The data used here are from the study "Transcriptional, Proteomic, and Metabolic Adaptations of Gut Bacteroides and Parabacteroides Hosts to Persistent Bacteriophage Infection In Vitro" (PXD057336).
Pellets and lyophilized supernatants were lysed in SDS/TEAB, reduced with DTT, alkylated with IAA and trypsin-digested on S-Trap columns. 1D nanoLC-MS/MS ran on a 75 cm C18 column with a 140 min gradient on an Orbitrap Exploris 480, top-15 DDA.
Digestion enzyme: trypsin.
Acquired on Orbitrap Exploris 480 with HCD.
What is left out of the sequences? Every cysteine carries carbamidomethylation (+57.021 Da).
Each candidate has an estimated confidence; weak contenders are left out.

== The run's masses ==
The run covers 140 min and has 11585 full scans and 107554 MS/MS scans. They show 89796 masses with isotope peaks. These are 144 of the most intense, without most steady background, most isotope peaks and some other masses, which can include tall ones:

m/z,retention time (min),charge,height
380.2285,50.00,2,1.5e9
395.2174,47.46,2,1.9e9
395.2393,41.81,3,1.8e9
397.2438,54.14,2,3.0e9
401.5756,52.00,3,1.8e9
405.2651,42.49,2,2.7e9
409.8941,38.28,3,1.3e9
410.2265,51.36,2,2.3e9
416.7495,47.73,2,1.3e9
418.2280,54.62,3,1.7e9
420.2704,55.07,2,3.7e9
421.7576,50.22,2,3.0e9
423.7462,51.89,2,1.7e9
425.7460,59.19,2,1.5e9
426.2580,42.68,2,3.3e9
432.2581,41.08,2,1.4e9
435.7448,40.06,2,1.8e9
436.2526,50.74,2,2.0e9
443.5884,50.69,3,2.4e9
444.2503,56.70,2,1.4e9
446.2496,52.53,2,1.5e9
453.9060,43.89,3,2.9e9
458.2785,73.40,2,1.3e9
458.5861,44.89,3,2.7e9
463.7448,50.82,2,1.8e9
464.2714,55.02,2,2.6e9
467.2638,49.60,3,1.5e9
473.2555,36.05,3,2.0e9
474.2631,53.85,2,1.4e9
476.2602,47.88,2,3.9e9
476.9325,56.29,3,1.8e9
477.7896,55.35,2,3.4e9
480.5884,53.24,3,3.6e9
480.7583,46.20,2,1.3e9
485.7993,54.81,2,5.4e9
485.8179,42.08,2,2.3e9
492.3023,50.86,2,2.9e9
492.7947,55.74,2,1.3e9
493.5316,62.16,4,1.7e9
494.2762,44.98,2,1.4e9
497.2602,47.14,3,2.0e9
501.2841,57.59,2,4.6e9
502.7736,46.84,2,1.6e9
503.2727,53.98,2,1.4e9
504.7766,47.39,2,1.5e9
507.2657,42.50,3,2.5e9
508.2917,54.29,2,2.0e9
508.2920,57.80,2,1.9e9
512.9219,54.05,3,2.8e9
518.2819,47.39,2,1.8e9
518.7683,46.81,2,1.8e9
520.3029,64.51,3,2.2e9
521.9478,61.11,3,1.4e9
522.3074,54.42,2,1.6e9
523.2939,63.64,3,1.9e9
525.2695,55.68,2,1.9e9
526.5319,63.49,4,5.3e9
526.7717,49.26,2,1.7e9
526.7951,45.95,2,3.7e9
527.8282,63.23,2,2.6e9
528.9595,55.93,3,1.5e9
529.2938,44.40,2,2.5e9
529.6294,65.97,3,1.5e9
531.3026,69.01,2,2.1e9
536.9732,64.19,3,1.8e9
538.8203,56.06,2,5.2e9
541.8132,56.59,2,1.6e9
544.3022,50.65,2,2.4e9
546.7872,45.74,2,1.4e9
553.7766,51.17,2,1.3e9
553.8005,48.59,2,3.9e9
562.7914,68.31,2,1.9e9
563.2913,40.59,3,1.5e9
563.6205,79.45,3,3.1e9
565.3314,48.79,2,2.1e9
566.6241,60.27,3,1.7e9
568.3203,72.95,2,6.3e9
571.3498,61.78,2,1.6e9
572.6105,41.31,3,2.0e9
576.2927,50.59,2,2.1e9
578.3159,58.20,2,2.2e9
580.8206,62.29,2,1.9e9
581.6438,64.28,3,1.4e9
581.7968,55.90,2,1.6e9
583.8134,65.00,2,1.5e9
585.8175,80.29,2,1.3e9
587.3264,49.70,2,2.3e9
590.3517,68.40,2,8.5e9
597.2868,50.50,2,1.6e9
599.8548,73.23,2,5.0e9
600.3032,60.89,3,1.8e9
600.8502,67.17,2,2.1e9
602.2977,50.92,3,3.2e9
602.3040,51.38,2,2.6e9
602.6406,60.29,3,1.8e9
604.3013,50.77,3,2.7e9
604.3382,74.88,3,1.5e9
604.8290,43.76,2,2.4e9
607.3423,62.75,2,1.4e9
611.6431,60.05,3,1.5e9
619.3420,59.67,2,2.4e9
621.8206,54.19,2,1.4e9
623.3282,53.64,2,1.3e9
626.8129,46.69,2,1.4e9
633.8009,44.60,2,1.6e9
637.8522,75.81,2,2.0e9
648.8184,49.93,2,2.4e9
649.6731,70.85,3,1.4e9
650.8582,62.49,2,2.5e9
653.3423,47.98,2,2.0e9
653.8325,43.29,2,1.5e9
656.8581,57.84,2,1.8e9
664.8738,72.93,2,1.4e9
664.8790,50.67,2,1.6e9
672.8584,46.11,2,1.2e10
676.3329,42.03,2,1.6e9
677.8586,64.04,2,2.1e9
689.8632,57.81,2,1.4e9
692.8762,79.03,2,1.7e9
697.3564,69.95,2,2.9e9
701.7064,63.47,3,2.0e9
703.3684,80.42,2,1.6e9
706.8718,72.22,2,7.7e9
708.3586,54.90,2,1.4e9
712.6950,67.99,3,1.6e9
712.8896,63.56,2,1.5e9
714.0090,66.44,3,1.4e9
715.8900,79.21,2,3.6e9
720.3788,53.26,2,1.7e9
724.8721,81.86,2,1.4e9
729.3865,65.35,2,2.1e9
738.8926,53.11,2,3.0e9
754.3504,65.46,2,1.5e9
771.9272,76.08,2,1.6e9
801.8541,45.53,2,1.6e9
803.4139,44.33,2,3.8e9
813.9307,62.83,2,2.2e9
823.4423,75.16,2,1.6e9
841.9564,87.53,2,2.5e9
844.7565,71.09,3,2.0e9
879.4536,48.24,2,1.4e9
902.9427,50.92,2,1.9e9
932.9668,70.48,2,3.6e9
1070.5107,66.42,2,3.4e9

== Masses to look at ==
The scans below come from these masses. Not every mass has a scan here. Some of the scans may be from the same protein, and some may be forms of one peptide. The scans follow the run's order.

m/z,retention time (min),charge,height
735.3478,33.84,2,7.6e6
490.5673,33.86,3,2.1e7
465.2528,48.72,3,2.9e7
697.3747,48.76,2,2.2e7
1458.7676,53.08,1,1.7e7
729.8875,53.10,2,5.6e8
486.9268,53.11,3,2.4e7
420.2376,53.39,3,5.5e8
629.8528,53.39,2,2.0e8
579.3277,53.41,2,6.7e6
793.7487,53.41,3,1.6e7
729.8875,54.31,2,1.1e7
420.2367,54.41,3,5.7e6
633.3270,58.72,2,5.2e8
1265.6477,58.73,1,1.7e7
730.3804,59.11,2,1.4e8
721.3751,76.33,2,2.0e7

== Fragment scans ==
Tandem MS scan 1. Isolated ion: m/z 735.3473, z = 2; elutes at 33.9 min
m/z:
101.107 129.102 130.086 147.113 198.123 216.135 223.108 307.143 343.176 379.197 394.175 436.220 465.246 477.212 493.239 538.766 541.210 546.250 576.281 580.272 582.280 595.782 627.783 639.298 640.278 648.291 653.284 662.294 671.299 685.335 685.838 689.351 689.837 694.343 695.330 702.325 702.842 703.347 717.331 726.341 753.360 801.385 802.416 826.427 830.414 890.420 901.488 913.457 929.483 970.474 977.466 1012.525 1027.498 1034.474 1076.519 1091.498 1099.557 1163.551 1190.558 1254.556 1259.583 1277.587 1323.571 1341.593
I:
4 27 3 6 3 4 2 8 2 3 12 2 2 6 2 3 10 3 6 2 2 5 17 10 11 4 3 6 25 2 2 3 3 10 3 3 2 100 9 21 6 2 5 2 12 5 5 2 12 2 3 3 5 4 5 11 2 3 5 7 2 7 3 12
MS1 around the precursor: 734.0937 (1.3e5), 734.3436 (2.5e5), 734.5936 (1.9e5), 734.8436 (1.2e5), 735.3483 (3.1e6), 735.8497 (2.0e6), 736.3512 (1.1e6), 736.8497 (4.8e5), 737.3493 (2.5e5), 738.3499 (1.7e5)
Candidate: KSYGGSHIVM(+15.99)SCK
How sure: confident
Could also be: none found
Source protein: Propionyl-CoA carboxylase beta chain (DW712_15605, A0A139KY64, Bacteroides intestinalis)
Annotation: 703.347 (prec-CH4SO^2); 129.102 (y1-H2O); 671.299 (y12^2); 726.341 (prec-H2O^2); 627.783 (y11^2); 929.483 (b9); 1341.593 (y12); 830.414 (b8); 394.175 (y3); 640.278 (y5); 1091.498 (y10); 639.298 (y12-CH4SO^2); 541.210 (y4); 717.331 (b7); 307.143 (y2); 1254.556 (y11); 1277.587 (y12-CH4SO); 662.294 (b12^2); 147.113 (y1); 477.212 (y4-CH4SO); 576.281 (y5-CH4SO); 753.360 (y6); 595.782 (y11-CH4SO^2); 890.420 (y7); 1027.498 (y10-CH4SO); 802.416 (a8); 1076.519 (b10); 1190.558 (y11-CH4SO); 901.488 (a9); 216.135 (b2); 1034.474 (y9); 101.107 (a1); 1012.525 (b10-CH4SO); 546.250 (y10^2); 198.123 (b2-H2O); 130.086 (y1-NH3); 653.284 (b12-H2O^2); 379.197 (b3); 1163.551 (b11); 1323.571 (b12); 538.766 (b10^2); 826.427 (y7-CH4SO); 582.280 (b11^2); 580.272 (b6); 465.246 (b9^2); 1259.583 (b12-CH4SO); 913.457 (y8-CH4SO); 436.220 (b4); 1099.557 (b11-CH4SO); 493.239 (b5); 970.474 (y9-CH4SO)

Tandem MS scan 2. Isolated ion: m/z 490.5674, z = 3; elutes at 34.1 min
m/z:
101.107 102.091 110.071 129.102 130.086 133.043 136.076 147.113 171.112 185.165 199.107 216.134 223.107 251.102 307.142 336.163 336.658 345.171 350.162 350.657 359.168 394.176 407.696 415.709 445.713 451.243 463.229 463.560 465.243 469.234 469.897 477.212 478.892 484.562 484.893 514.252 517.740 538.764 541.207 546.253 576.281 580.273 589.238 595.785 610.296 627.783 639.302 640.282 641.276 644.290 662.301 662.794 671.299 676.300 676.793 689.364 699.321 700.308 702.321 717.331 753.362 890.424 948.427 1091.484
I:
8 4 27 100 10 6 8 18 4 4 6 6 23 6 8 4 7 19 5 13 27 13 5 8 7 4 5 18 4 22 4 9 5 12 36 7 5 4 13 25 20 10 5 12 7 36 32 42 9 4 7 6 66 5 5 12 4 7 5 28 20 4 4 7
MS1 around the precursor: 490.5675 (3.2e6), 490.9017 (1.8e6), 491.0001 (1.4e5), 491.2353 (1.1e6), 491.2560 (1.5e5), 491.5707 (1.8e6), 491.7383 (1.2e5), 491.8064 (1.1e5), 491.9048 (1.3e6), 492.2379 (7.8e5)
Same neutral mass as scan 1, in a different charge state and at about the same time. The peaks in common include that scan's y4, y5, y6, y7, y10, y10^2, y11^2 and y12^2.
Candidate: KSYGGSHIVM(+15.99)SCK
How sure: confident
Could also be: none found
Source protein: Propionyl-CoA carboxylase beta chain (DW712_15605, A0A139KY64, Bacteroides intestinalis)
Annotation: 129.102 (y1-H2O); 671.299 (y12^2); 640.282 (y5); 627.783 (y11^2); 484.893 (prec-NH3^3); 639.302 (y12-CH4SO^2); 717.331 (b7); 359.168 (b7^2); 110.071 (immonium H); 546.253 (y10^2); 223.107 (int. SY-CO); 469.234 (prec-CH4SO^3); 753.362 (y6); 576.281 (y5-CH4SO); 147.113 (y1); 541.207 (y4); 350.657 (b7-NH3^2); 394.176 (y3); 689.364 (y6-CH4SO); 595.785 (y11-CH4SO^2); 484.562 (prec-H2O^3); 580.273 (b6); 130.086 (y1-NH3); 477.212 (y4-CH4SO); 307.142 (y2); 101.107 (a1); 136.076 (immonium Y); 415.709 (b8^2); 514.252 (y10-CH4SO^2); 445.713 (y7^2); 1091.484 (y10); 662.301 (b12^2); 700.308 (b7-NH3); 133.043 (immonium C(cam)); 251.102 (int. SY); 199.107 (b2-NH3); 662.794 (y12-NH3^2); 216.134 (b2); 350.162 (b7-H2O^2); 517.740 (y9^2); 538.764 (b10^2); 890.424 (y7); 699.321 (b7-H2O); 465.243 (b9^2)

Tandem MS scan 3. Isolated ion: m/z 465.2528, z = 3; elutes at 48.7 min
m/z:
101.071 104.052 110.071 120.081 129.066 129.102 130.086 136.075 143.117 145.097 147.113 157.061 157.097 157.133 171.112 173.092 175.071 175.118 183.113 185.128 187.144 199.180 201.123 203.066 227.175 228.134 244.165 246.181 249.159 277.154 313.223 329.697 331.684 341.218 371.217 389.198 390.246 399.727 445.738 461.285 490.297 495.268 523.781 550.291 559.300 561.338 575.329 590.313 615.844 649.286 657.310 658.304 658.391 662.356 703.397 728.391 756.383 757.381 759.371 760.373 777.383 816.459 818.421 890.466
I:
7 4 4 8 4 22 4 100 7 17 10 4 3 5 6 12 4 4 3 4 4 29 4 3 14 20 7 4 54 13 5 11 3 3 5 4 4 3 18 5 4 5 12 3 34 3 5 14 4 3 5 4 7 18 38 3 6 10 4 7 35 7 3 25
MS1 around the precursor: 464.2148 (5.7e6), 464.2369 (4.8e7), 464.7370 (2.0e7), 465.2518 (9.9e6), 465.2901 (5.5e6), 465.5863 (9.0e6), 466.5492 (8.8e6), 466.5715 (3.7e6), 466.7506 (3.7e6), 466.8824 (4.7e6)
Candidate: YLAGVLDSNASRK
How sure: confident
Could also be: none found
Source protein: Propionyl-CoA carboxylase beta chain (DW712_15605, A0A139KY64, Bacteroides intestinalis)
Annotation: 136.075 (immonium Y); 249.159 (a2); 777.383 (y7); 559.300 (y11^2); 890.466 (y8); 129.102 (y1-H2O); 228.134 (int. AGV); 662.356 (y6); 445.738 (y8^2); 277.154 (b2); 523.781 (y10^2); 147.113 (y1); 101.071 (int. AG-CO); 575.329 (y5); 495.268 (y9^2); 461.285 (y4); 157.133 (int. LA-CO); 130.086 (y1-NH3); 615.844 (y12^2); 389.198 (y7^2); 759.371 (y7-H2O); 175.071 (int. DS-CO); 185.128 (int. LA); 390.246 (y3); 129.066 (int. AG); 203.066 (int. DS); 157.097 (int. GV); 341.218 (int. LAGV); 331.684 (y6^2); 550.291 (y11-H2O^2)
Looks chimeric with: LGTPAITTR [z=2] - 171.112 (b2); 175.118 (y1); 490.297 (y4); 561.338 (y5); 658.391 (y6); 816.459 (y8)

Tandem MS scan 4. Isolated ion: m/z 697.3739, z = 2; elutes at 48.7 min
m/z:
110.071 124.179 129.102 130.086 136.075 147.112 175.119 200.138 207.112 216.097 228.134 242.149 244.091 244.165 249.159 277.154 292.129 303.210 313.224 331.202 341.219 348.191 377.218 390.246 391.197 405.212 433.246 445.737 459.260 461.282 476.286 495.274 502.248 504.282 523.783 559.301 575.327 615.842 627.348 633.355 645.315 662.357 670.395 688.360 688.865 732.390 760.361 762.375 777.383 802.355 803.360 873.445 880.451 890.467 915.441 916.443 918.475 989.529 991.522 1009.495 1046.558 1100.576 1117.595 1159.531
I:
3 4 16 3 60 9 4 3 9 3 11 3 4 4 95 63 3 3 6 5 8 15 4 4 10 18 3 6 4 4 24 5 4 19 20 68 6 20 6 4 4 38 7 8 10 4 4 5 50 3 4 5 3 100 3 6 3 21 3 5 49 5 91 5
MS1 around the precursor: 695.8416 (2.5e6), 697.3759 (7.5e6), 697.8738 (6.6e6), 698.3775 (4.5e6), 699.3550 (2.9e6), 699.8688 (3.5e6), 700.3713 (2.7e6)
Same neutral mass as scan 3, in a different charge state and at about the same time. Recurring here: that scan's y6, y7, y8, y8^2, y9^2, y10^2, y11^2 and y12^2.
Candidate: YLAGVLDSNASRK
How sure: confident
Could also be: none found
Source protein: Propionyl-CoA carboxylase beta chain (DW712_15605, A0A139KY64, Bacteroides intestinalis)
Annotation: 890.467 (y8); 249.159 (a2); 1117.595 (y11); 559.301 (y11^2); 277.154 (b2); 136.075 (immonium Y); 777.383 (y7); 1046.558 (y10); 662.357 (y6); 476.286 (a5); 989.529 (y9); 523.783 (y10^2); 615.842 (y12^2); 504.282 (b5); 405.212 (b4); 129.102 (y1-H2O); 348.191 (b3); 228.134 (int. AGV); 688.865 (prec-NH3^2); 147.112 (y1); 341.219 (int. LAGV); 445.737 (y8^2); 916.443 (b9-NH3); 575.327 (y5); 873.445 (y8-NH3); 495.274 (y9^2); 1100.576 (y11-NH3); 760.361 (y7-NH3); 377.218 (a4); 461.282 (y4); 732.390 (b7); 390.246 (y3); 130.086 (y1-NH3); 242.149 (int. LAG); 303.210 (y2)

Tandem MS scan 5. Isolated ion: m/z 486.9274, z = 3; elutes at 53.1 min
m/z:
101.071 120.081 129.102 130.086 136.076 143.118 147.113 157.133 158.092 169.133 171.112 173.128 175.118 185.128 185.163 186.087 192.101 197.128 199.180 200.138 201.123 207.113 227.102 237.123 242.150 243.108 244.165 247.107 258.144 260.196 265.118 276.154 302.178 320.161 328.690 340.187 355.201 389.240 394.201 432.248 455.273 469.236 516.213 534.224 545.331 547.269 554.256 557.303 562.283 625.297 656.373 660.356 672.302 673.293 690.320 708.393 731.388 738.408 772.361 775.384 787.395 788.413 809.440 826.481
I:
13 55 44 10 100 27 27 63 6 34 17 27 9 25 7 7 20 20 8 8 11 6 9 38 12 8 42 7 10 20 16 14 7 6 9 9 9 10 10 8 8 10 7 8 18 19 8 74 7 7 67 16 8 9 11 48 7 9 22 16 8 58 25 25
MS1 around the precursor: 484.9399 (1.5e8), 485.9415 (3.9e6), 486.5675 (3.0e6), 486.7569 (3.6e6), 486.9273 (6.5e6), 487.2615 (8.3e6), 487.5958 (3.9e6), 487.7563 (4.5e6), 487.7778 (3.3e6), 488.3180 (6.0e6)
Candidate: FNGQSVGIVANQPK
How sure: confident
Could also be: none found
Source protein: Propionyl-CoA carboxylase beta chain (DW712_15605, A0A139KY64, Bacteroides intestinalis)
Annotation: 557.303 (y5); 656.373 (y6); 120.081 (immonium F); 129.102 (y1-H2O); 244.165 (y2); 147.113 (y1); 826.481 (y8); 101.071 (immonium Q); 690.320 (b7); 469.236 (y4-NH3); 130.086 (y1-NH3); 673.293 (b7-NH3); 328.690 (y6^2); 355.201 (y3-NH3); 534.224 (b5); 672.302 (b7-H2O); 516.213 (b5-H2O)

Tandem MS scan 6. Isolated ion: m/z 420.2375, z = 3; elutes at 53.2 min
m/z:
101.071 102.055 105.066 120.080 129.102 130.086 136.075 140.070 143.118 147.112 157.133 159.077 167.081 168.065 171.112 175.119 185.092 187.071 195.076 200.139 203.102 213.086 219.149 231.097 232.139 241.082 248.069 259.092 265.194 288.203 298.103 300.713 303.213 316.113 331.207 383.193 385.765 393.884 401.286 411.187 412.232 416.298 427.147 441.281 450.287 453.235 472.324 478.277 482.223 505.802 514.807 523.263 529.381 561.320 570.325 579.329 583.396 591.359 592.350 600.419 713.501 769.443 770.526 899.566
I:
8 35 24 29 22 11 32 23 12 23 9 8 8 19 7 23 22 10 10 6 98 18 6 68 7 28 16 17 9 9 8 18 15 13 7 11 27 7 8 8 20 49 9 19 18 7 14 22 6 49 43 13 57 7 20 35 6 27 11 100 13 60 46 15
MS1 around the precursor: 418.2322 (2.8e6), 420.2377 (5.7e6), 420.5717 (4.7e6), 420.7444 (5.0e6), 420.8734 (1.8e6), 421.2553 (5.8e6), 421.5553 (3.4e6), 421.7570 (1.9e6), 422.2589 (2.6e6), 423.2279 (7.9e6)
Candidate: TEEEGLALLRK
How sure: confident
Could also be: none found
Source protein: Propionyl-CoA carboxylase beta chain (DW712_15605, A0A139KY64, Bacteroides intestinalis)
Annotation: 600.419 (y5); 203.102 (a2); 231.097 (b2); 529.381 (y4); 505.802 (y9-H2O^2); 416.298 (y3); 770.526 (y7); 514.807 (y9^2); 102.055 (immonium E); 579.329 (y10^2); 241.082 (int. EE-H2O); 385.765 (y7^2); 147.112 (y1); 129.102 (y1-H2O); 570.325 (y10-H2O^2); 441.281 (y8-H2O^2); 300.713 (y5^2); 450.287 (y8^2); 213.086 (b2-H2O); 259.092 (int. EE); 303.213 (y2); 899.566 (y8); 316.113 (int. EEG); 713.501 (y6); 143.118 (int. GL-CO); 130.086 (y1-NH3); 187.071 (int. EG); 265.194 (y4^2); 159.077 (int. EG-CO); 298.103 (int. EEG-H2O); 171.112 (int. GL); 200.139 (y3-NH3^2); 583.396 (y5-NH3)

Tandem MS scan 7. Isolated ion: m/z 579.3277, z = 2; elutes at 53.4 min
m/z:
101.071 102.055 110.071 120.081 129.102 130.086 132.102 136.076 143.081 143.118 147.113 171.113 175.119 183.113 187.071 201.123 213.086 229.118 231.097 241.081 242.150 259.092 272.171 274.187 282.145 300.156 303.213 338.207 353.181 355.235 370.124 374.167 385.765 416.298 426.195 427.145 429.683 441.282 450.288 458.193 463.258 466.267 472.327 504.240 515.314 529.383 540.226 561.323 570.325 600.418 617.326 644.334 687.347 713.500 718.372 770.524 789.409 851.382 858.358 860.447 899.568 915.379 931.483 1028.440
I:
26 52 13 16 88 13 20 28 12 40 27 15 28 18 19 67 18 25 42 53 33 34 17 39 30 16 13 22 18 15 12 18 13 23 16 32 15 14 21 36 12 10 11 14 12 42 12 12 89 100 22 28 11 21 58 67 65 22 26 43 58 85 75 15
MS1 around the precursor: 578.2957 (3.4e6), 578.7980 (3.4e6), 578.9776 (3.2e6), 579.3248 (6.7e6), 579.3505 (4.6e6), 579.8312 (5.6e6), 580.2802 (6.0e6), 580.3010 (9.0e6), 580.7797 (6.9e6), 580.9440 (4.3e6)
Compared with scan 6, this peptide measures about 101.05 Da lighter. Shared peaks include scan 6's y3, y4, y5, y6, y7, y7^2, y8 and y8^2.
Candidate: EEEGLALLRK
How sure: confident
Could also be: none found
Source protein: Propionyl-CoA carboxylase beta chain (DW712_15605, A0A139KY64, Bacteroides intestinalis)
Annotation: 600.418 (y5); 570.325 (prec-H2O^2); 129.102 (y1-H2O); 770.524 (y7); 899.568 (y8); 241.081 (b2-H2O); 102.055 (a1); 529.383 (y4); 231.097 (a2); 259.092 (b2); 242.150 (int. GLA); 427.145 (b4-H2O); 282.145 (int. EGL-H2O); 147.113 (y1); 416.298 (y3); 713.500 (y6); 450.288 (y8^2); 300.156 (int. EGL); 355.235 (int. GLAL); 441.282 (y8-H2O^2); 130.086 (y1-NH3); 385.765 (y7^2); 303.213 (y2); 370.124 (b3-H2O); 540.226 (b5-H2O)

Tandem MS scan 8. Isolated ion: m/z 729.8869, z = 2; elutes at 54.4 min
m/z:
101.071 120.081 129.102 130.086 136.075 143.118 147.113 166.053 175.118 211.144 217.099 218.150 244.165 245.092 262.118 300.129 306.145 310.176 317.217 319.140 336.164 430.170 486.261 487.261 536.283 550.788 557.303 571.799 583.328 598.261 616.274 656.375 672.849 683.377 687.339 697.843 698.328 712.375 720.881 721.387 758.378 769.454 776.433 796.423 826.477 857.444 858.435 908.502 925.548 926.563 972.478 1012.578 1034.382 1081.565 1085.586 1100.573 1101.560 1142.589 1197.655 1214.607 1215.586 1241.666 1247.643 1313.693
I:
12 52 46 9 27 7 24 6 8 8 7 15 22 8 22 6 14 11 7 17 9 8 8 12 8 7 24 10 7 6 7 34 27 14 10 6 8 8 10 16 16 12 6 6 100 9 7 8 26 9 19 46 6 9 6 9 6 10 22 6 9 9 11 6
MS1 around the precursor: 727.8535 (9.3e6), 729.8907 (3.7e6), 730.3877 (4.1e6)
The same neutral mass as scan 5, in a different charge state. Recurring here: that scan's y1, y2, y5, y6 and y8.
Candidate: FNGQSVGIVANQPK
How sure: confident
Could also be: none found
Source protein: Propionyl-CoA carboxylase beta chain (DW712_15605, A0A139KY64, Bacteroides intestinalis)
Annotation: 826.477 (y8); 120.081 (immonium F); 1012.578 (y10); 129.102 (y1-H2O); 656.375 (y6); 925.548 (y9); 557.303 (y5); 147.113 (y1); 262.118 (b2); 1197.655 (y12); 244.165 (y2); 319.140 (b3); 721.387 (prec-H2O^2 M+1); 769.454 (y7); 101.071 (immonium Q); 720.881 (prec-H2O^2); 130.086 (y1-NH3); 245.092 (b2-NH3); 430.170 (b4-NH3); 616.274 (b6-NH3); 300.129 (int. NGQ)

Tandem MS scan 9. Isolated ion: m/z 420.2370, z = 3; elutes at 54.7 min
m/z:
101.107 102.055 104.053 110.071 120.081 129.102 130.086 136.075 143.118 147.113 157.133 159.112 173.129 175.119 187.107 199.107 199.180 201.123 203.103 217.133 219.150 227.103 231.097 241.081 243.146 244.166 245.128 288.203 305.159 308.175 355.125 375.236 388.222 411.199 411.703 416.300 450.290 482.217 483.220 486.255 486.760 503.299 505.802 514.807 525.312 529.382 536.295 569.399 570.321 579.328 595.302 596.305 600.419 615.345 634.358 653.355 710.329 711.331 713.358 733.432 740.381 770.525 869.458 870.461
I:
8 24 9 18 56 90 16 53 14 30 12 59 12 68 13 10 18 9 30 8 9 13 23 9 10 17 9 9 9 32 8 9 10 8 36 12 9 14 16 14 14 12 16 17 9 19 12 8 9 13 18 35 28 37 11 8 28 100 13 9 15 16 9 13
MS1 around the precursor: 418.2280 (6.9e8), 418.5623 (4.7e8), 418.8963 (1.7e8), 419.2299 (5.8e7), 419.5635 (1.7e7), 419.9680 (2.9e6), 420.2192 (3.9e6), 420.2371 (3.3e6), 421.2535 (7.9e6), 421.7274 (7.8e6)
Same precursor as scan 6, but 2 min later. Recurring here: scan 6's y1, y3, y4, y5, y7, y8^2, y9^2 and y10^2.
Candidate: TEEEGLALLRK
How sure: confident
Could also be: none found
Source protein: Propionyl-CoA carboxylase beta chain (DW712_15605, A0A139KY64, Bacteroides intestinalis)
Annotation: 129.102 (y1-H2O); 147.113 (y1); 203.103 (a2); 600.419 (y5); 102.055 (immonium E); 231.097 (b2); 529.382 (y4); 514.807 (y9^2); 770.525 (y7); 130.086 (y1-NH3); 505.802 (y9-H2O^2); 579.328 (y10^2); 416.300 (y3); 450.290 (y8^2); 570.321 (y10-H2O^2); 101.107 (immonium K)

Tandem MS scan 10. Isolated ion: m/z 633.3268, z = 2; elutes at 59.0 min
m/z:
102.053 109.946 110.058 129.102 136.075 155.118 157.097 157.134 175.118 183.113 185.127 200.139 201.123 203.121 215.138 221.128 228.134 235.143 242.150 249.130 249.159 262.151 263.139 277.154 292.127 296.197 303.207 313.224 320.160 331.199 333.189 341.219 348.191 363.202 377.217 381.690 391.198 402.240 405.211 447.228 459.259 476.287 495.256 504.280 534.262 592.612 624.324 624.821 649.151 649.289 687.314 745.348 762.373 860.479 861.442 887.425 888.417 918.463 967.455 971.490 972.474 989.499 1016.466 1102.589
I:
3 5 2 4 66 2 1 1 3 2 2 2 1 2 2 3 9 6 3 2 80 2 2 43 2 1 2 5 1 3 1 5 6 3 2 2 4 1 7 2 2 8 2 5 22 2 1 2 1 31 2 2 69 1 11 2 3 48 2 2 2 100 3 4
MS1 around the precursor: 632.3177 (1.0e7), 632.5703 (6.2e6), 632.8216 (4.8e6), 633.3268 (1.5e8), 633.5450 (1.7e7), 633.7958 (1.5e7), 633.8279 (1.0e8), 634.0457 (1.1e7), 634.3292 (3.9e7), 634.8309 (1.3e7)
Relative to scan 4, this peptide measures about 128.09 Da lighter. Shared peaks include scan 4's b2, b3, b4 and b5. Shifted by that mass: that scan's y2 to 175.118 (y1 here), y3 to 262.151 (y2 here), y4 to 333.189 (y3 here), y5 to 447.228 (y4 here), y6 to 534.262 (y5 here).
Candidate: YLAGVLDSNASR
How sure: confident
Could also be: none found
Source protein: Propionyl-CoA carboxylase beta chain (DW712_15605, A0A139KY64, Bacteroides intestinalis)
Annotation: 989.499 (y10); 249.159 (a2); 762.373 (y7); 136.075 (immonium Y); 918.463 (y9); 277.154 (b2); 649.289 (y6); 534.262 (y5); 861.442 (y8); 228.134 (int. AGV); 476.287 (a5); 405.211 (b4); 348.191 (b3); 341.219 (int. LAGV); 504.280 (b5); 1102.589 (y11); 129.102 (int. GV-CO); 175.118 (y1); 242.150 (int. LAG); 972.474 (y10-NH3); 377.217 (a4); 971.490 (y10-H2O); 624.821 (prec-H2O^2 M+1); 745.348 (y7-NH3); 447.228 (y4); 381.690 (y7^2); 185.127 (int. LA); 262.151 (y2); 495.256 (y10^2); 157.097 (int. GV); 624.324 (prec-H2O^2); 333.189 (y3); 157.134 (int. LA-CO)

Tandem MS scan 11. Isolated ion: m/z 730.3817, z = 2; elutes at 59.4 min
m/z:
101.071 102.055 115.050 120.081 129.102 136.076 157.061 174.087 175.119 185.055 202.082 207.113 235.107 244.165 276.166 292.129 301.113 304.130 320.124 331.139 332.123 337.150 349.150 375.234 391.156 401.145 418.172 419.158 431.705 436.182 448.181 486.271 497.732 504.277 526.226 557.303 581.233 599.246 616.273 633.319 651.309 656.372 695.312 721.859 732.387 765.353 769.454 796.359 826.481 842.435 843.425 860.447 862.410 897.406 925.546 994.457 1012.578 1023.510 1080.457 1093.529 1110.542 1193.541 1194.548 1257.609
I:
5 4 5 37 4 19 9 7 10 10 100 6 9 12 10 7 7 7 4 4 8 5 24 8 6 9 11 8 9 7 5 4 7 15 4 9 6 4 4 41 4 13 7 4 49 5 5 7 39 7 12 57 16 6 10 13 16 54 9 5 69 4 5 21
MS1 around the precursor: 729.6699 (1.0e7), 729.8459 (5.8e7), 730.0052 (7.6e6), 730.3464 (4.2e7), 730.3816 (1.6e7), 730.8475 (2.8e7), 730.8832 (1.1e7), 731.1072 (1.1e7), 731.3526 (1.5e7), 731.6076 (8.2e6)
Compared with scan 5, the neutral mass is about 0.99 Da heavier. Shared peaks include that scan's y2, y5, y6 and y8.
Candidate: FN(+0.98)GQSVGIVANQPK
How sure: confident
Could also be: none found
Source protein: Propionyl-CoA carboxylase beta chain (DW712_15605, A0A139KY64, Bacteroides intestinalis)
Annotation: 826.481 (y8); 120.081 (immonium F); 1012.578 (y10); 656.372 (y6); 244.165 (y2); 925.546 (y9); 557.303 (y5); 235.107 (a2); 292.129 (a3); 448.181 (b4); 769.454 (y7); 101.071 (immonium Q); 616.273 (b6-H2O); 129.102 (y1-H2O); 320.124 (b3); 486.271 (y4)

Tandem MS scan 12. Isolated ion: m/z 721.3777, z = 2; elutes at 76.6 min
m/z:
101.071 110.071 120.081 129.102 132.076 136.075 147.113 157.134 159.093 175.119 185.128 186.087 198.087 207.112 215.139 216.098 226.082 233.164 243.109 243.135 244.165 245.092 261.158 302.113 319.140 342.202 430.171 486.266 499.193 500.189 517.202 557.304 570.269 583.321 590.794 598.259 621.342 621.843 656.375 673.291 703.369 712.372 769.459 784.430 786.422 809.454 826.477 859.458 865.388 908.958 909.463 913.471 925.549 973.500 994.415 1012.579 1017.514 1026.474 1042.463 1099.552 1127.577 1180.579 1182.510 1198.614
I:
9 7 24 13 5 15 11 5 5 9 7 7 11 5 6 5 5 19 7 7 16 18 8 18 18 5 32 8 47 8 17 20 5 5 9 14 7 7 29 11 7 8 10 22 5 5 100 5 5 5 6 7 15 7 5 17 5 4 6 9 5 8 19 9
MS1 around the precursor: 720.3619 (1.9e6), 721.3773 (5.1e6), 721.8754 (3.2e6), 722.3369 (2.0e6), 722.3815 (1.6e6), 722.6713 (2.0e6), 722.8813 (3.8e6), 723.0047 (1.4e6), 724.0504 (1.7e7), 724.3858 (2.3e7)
Against scan 8, this peptide measures about 17.02 Da lighter. The peaks in common include scan 8's y1, y2, y5, y6, y7, y8, y9 and y10. Moved by the same mass: that scan's b2 to 245.092, b3 to 302.113.
Candidate: FN(-17.03)GQSVGIVANQPK
How sure: tentative
Could also be: FNGQ(-17.03)SVGIVANQPK - doubtful
Source protein: Propionyl-CoA carboxylase beta chain (DW712_15605, A0A139KY64, Bacteroides intestinalis), if the peptide is right
Annotation (top candidate): 826.477 (y8); 499.193 (b5-H2O); 430.171 (b4); 656.375 (y6); 120.081 (immonium F); 557.304 (y5); 302.113 (b3); 245.092 (b2); 517.202 (b5); 1012.579 (y10); 244.165 (y2); 925.549 (y9); 598.259 (b6-H2O); 129.102 (y1-H2O); 673.291 (b7); 198.087 (int. QS-H2O); 147.113 (y1); 769.459 (y7); 101.071 (immonium Q); 486.266 (y4); 1180.579 (b12-H2O); 712.372 (prec-H2O^2); 186.087 (int. GQ); 243.109 (int. NQ); 216.098 (int. QS); 809.454 (y8-NH3)

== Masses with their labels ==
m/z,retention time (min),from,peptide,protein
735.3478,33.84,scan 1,KSYGGSHIVM(+15.99)SCK,Propionyl-CoA carboxylase beta chain (A0A139KY64)
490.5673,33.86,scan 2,KSYGGSHIVM(+15.99)SCK,Propionyl-CoA carboxylase beta chain (A0A139KY64)
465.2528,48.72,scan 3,YLAGVLDSNASRK,Propionyl-CoA carboxylase beta chain (A0A139KY64)
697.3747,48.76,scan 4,YLAGVLDSNASRK,Propionyl-CoA carboxylase beta chain (A0A139KY64)
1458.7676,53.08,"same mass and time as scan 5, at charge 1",FNGQSVGIVANQPK,Propionyl-CoA carboxylase beta chain (A0A139KY64)
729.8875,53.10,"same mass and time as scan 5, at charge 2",FNGQSVGIVANQPK,Propionyl-CoA carboxylase beta chain (A0A139KY64)
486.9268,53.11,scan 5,FNGQSVGIVANQPK,Propionyl-CoA carboxylase beta chain (A0A139KY64)
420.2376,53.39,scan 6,TEEEGLALLRK,Propionyl-CoA carboxylase beta chain (A0A139KY64)
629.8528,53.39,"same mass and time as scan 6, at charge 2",TEEEGLALLRK,Propionyl-CoA carboxylase beta chain (A0A139KY64)
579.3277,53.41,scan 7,EEEGLALLRK,Propionyl-CoA carboxylase beta chain (A0A139KY64)
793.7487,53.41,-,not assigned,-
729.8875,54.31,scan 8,FNGQSVGIVANQPK,Propionyl-CoA carboxylase beta chain (A0A139KY64)
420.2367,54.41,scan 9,TEEEGLALLRK,Propionyl-CoA carboxylase beta chain (A0A139KY64)
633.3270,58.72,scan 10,YLAGVLDSNASR,Propionyl-CoA carboxylase beta chain (A0A139KY64)
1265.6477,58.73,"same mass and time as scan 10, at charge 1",YLAGVLDSNASR,Propionyl-CoA carboxylase beta chain (A0A139KY64)
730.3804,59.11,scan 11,FN(+0.98)GQSVGIVANQPK,Propionyl-CoA carboxylase beta chain (A0A139KY64)
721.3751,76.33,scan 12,FN(-17.03)GQSVGIVANQPK (uncertain),"Propionyl-CoA carboxylase beta chain (A0A139KY64), if the peptide is right"

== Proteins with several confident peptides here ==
- Scans 1, 2, 3, 4, 5, 6, 7, 8, 9, 10 and 11: 6 peptides of Propionyl-CoA carboxylase beta chain (DW712_15605, A0A139KY64, Bacteroides intestinalis). These scans cover residues 233-243, 317-343 and 403-415 of its 517 residues. Scan 12 may belong here too.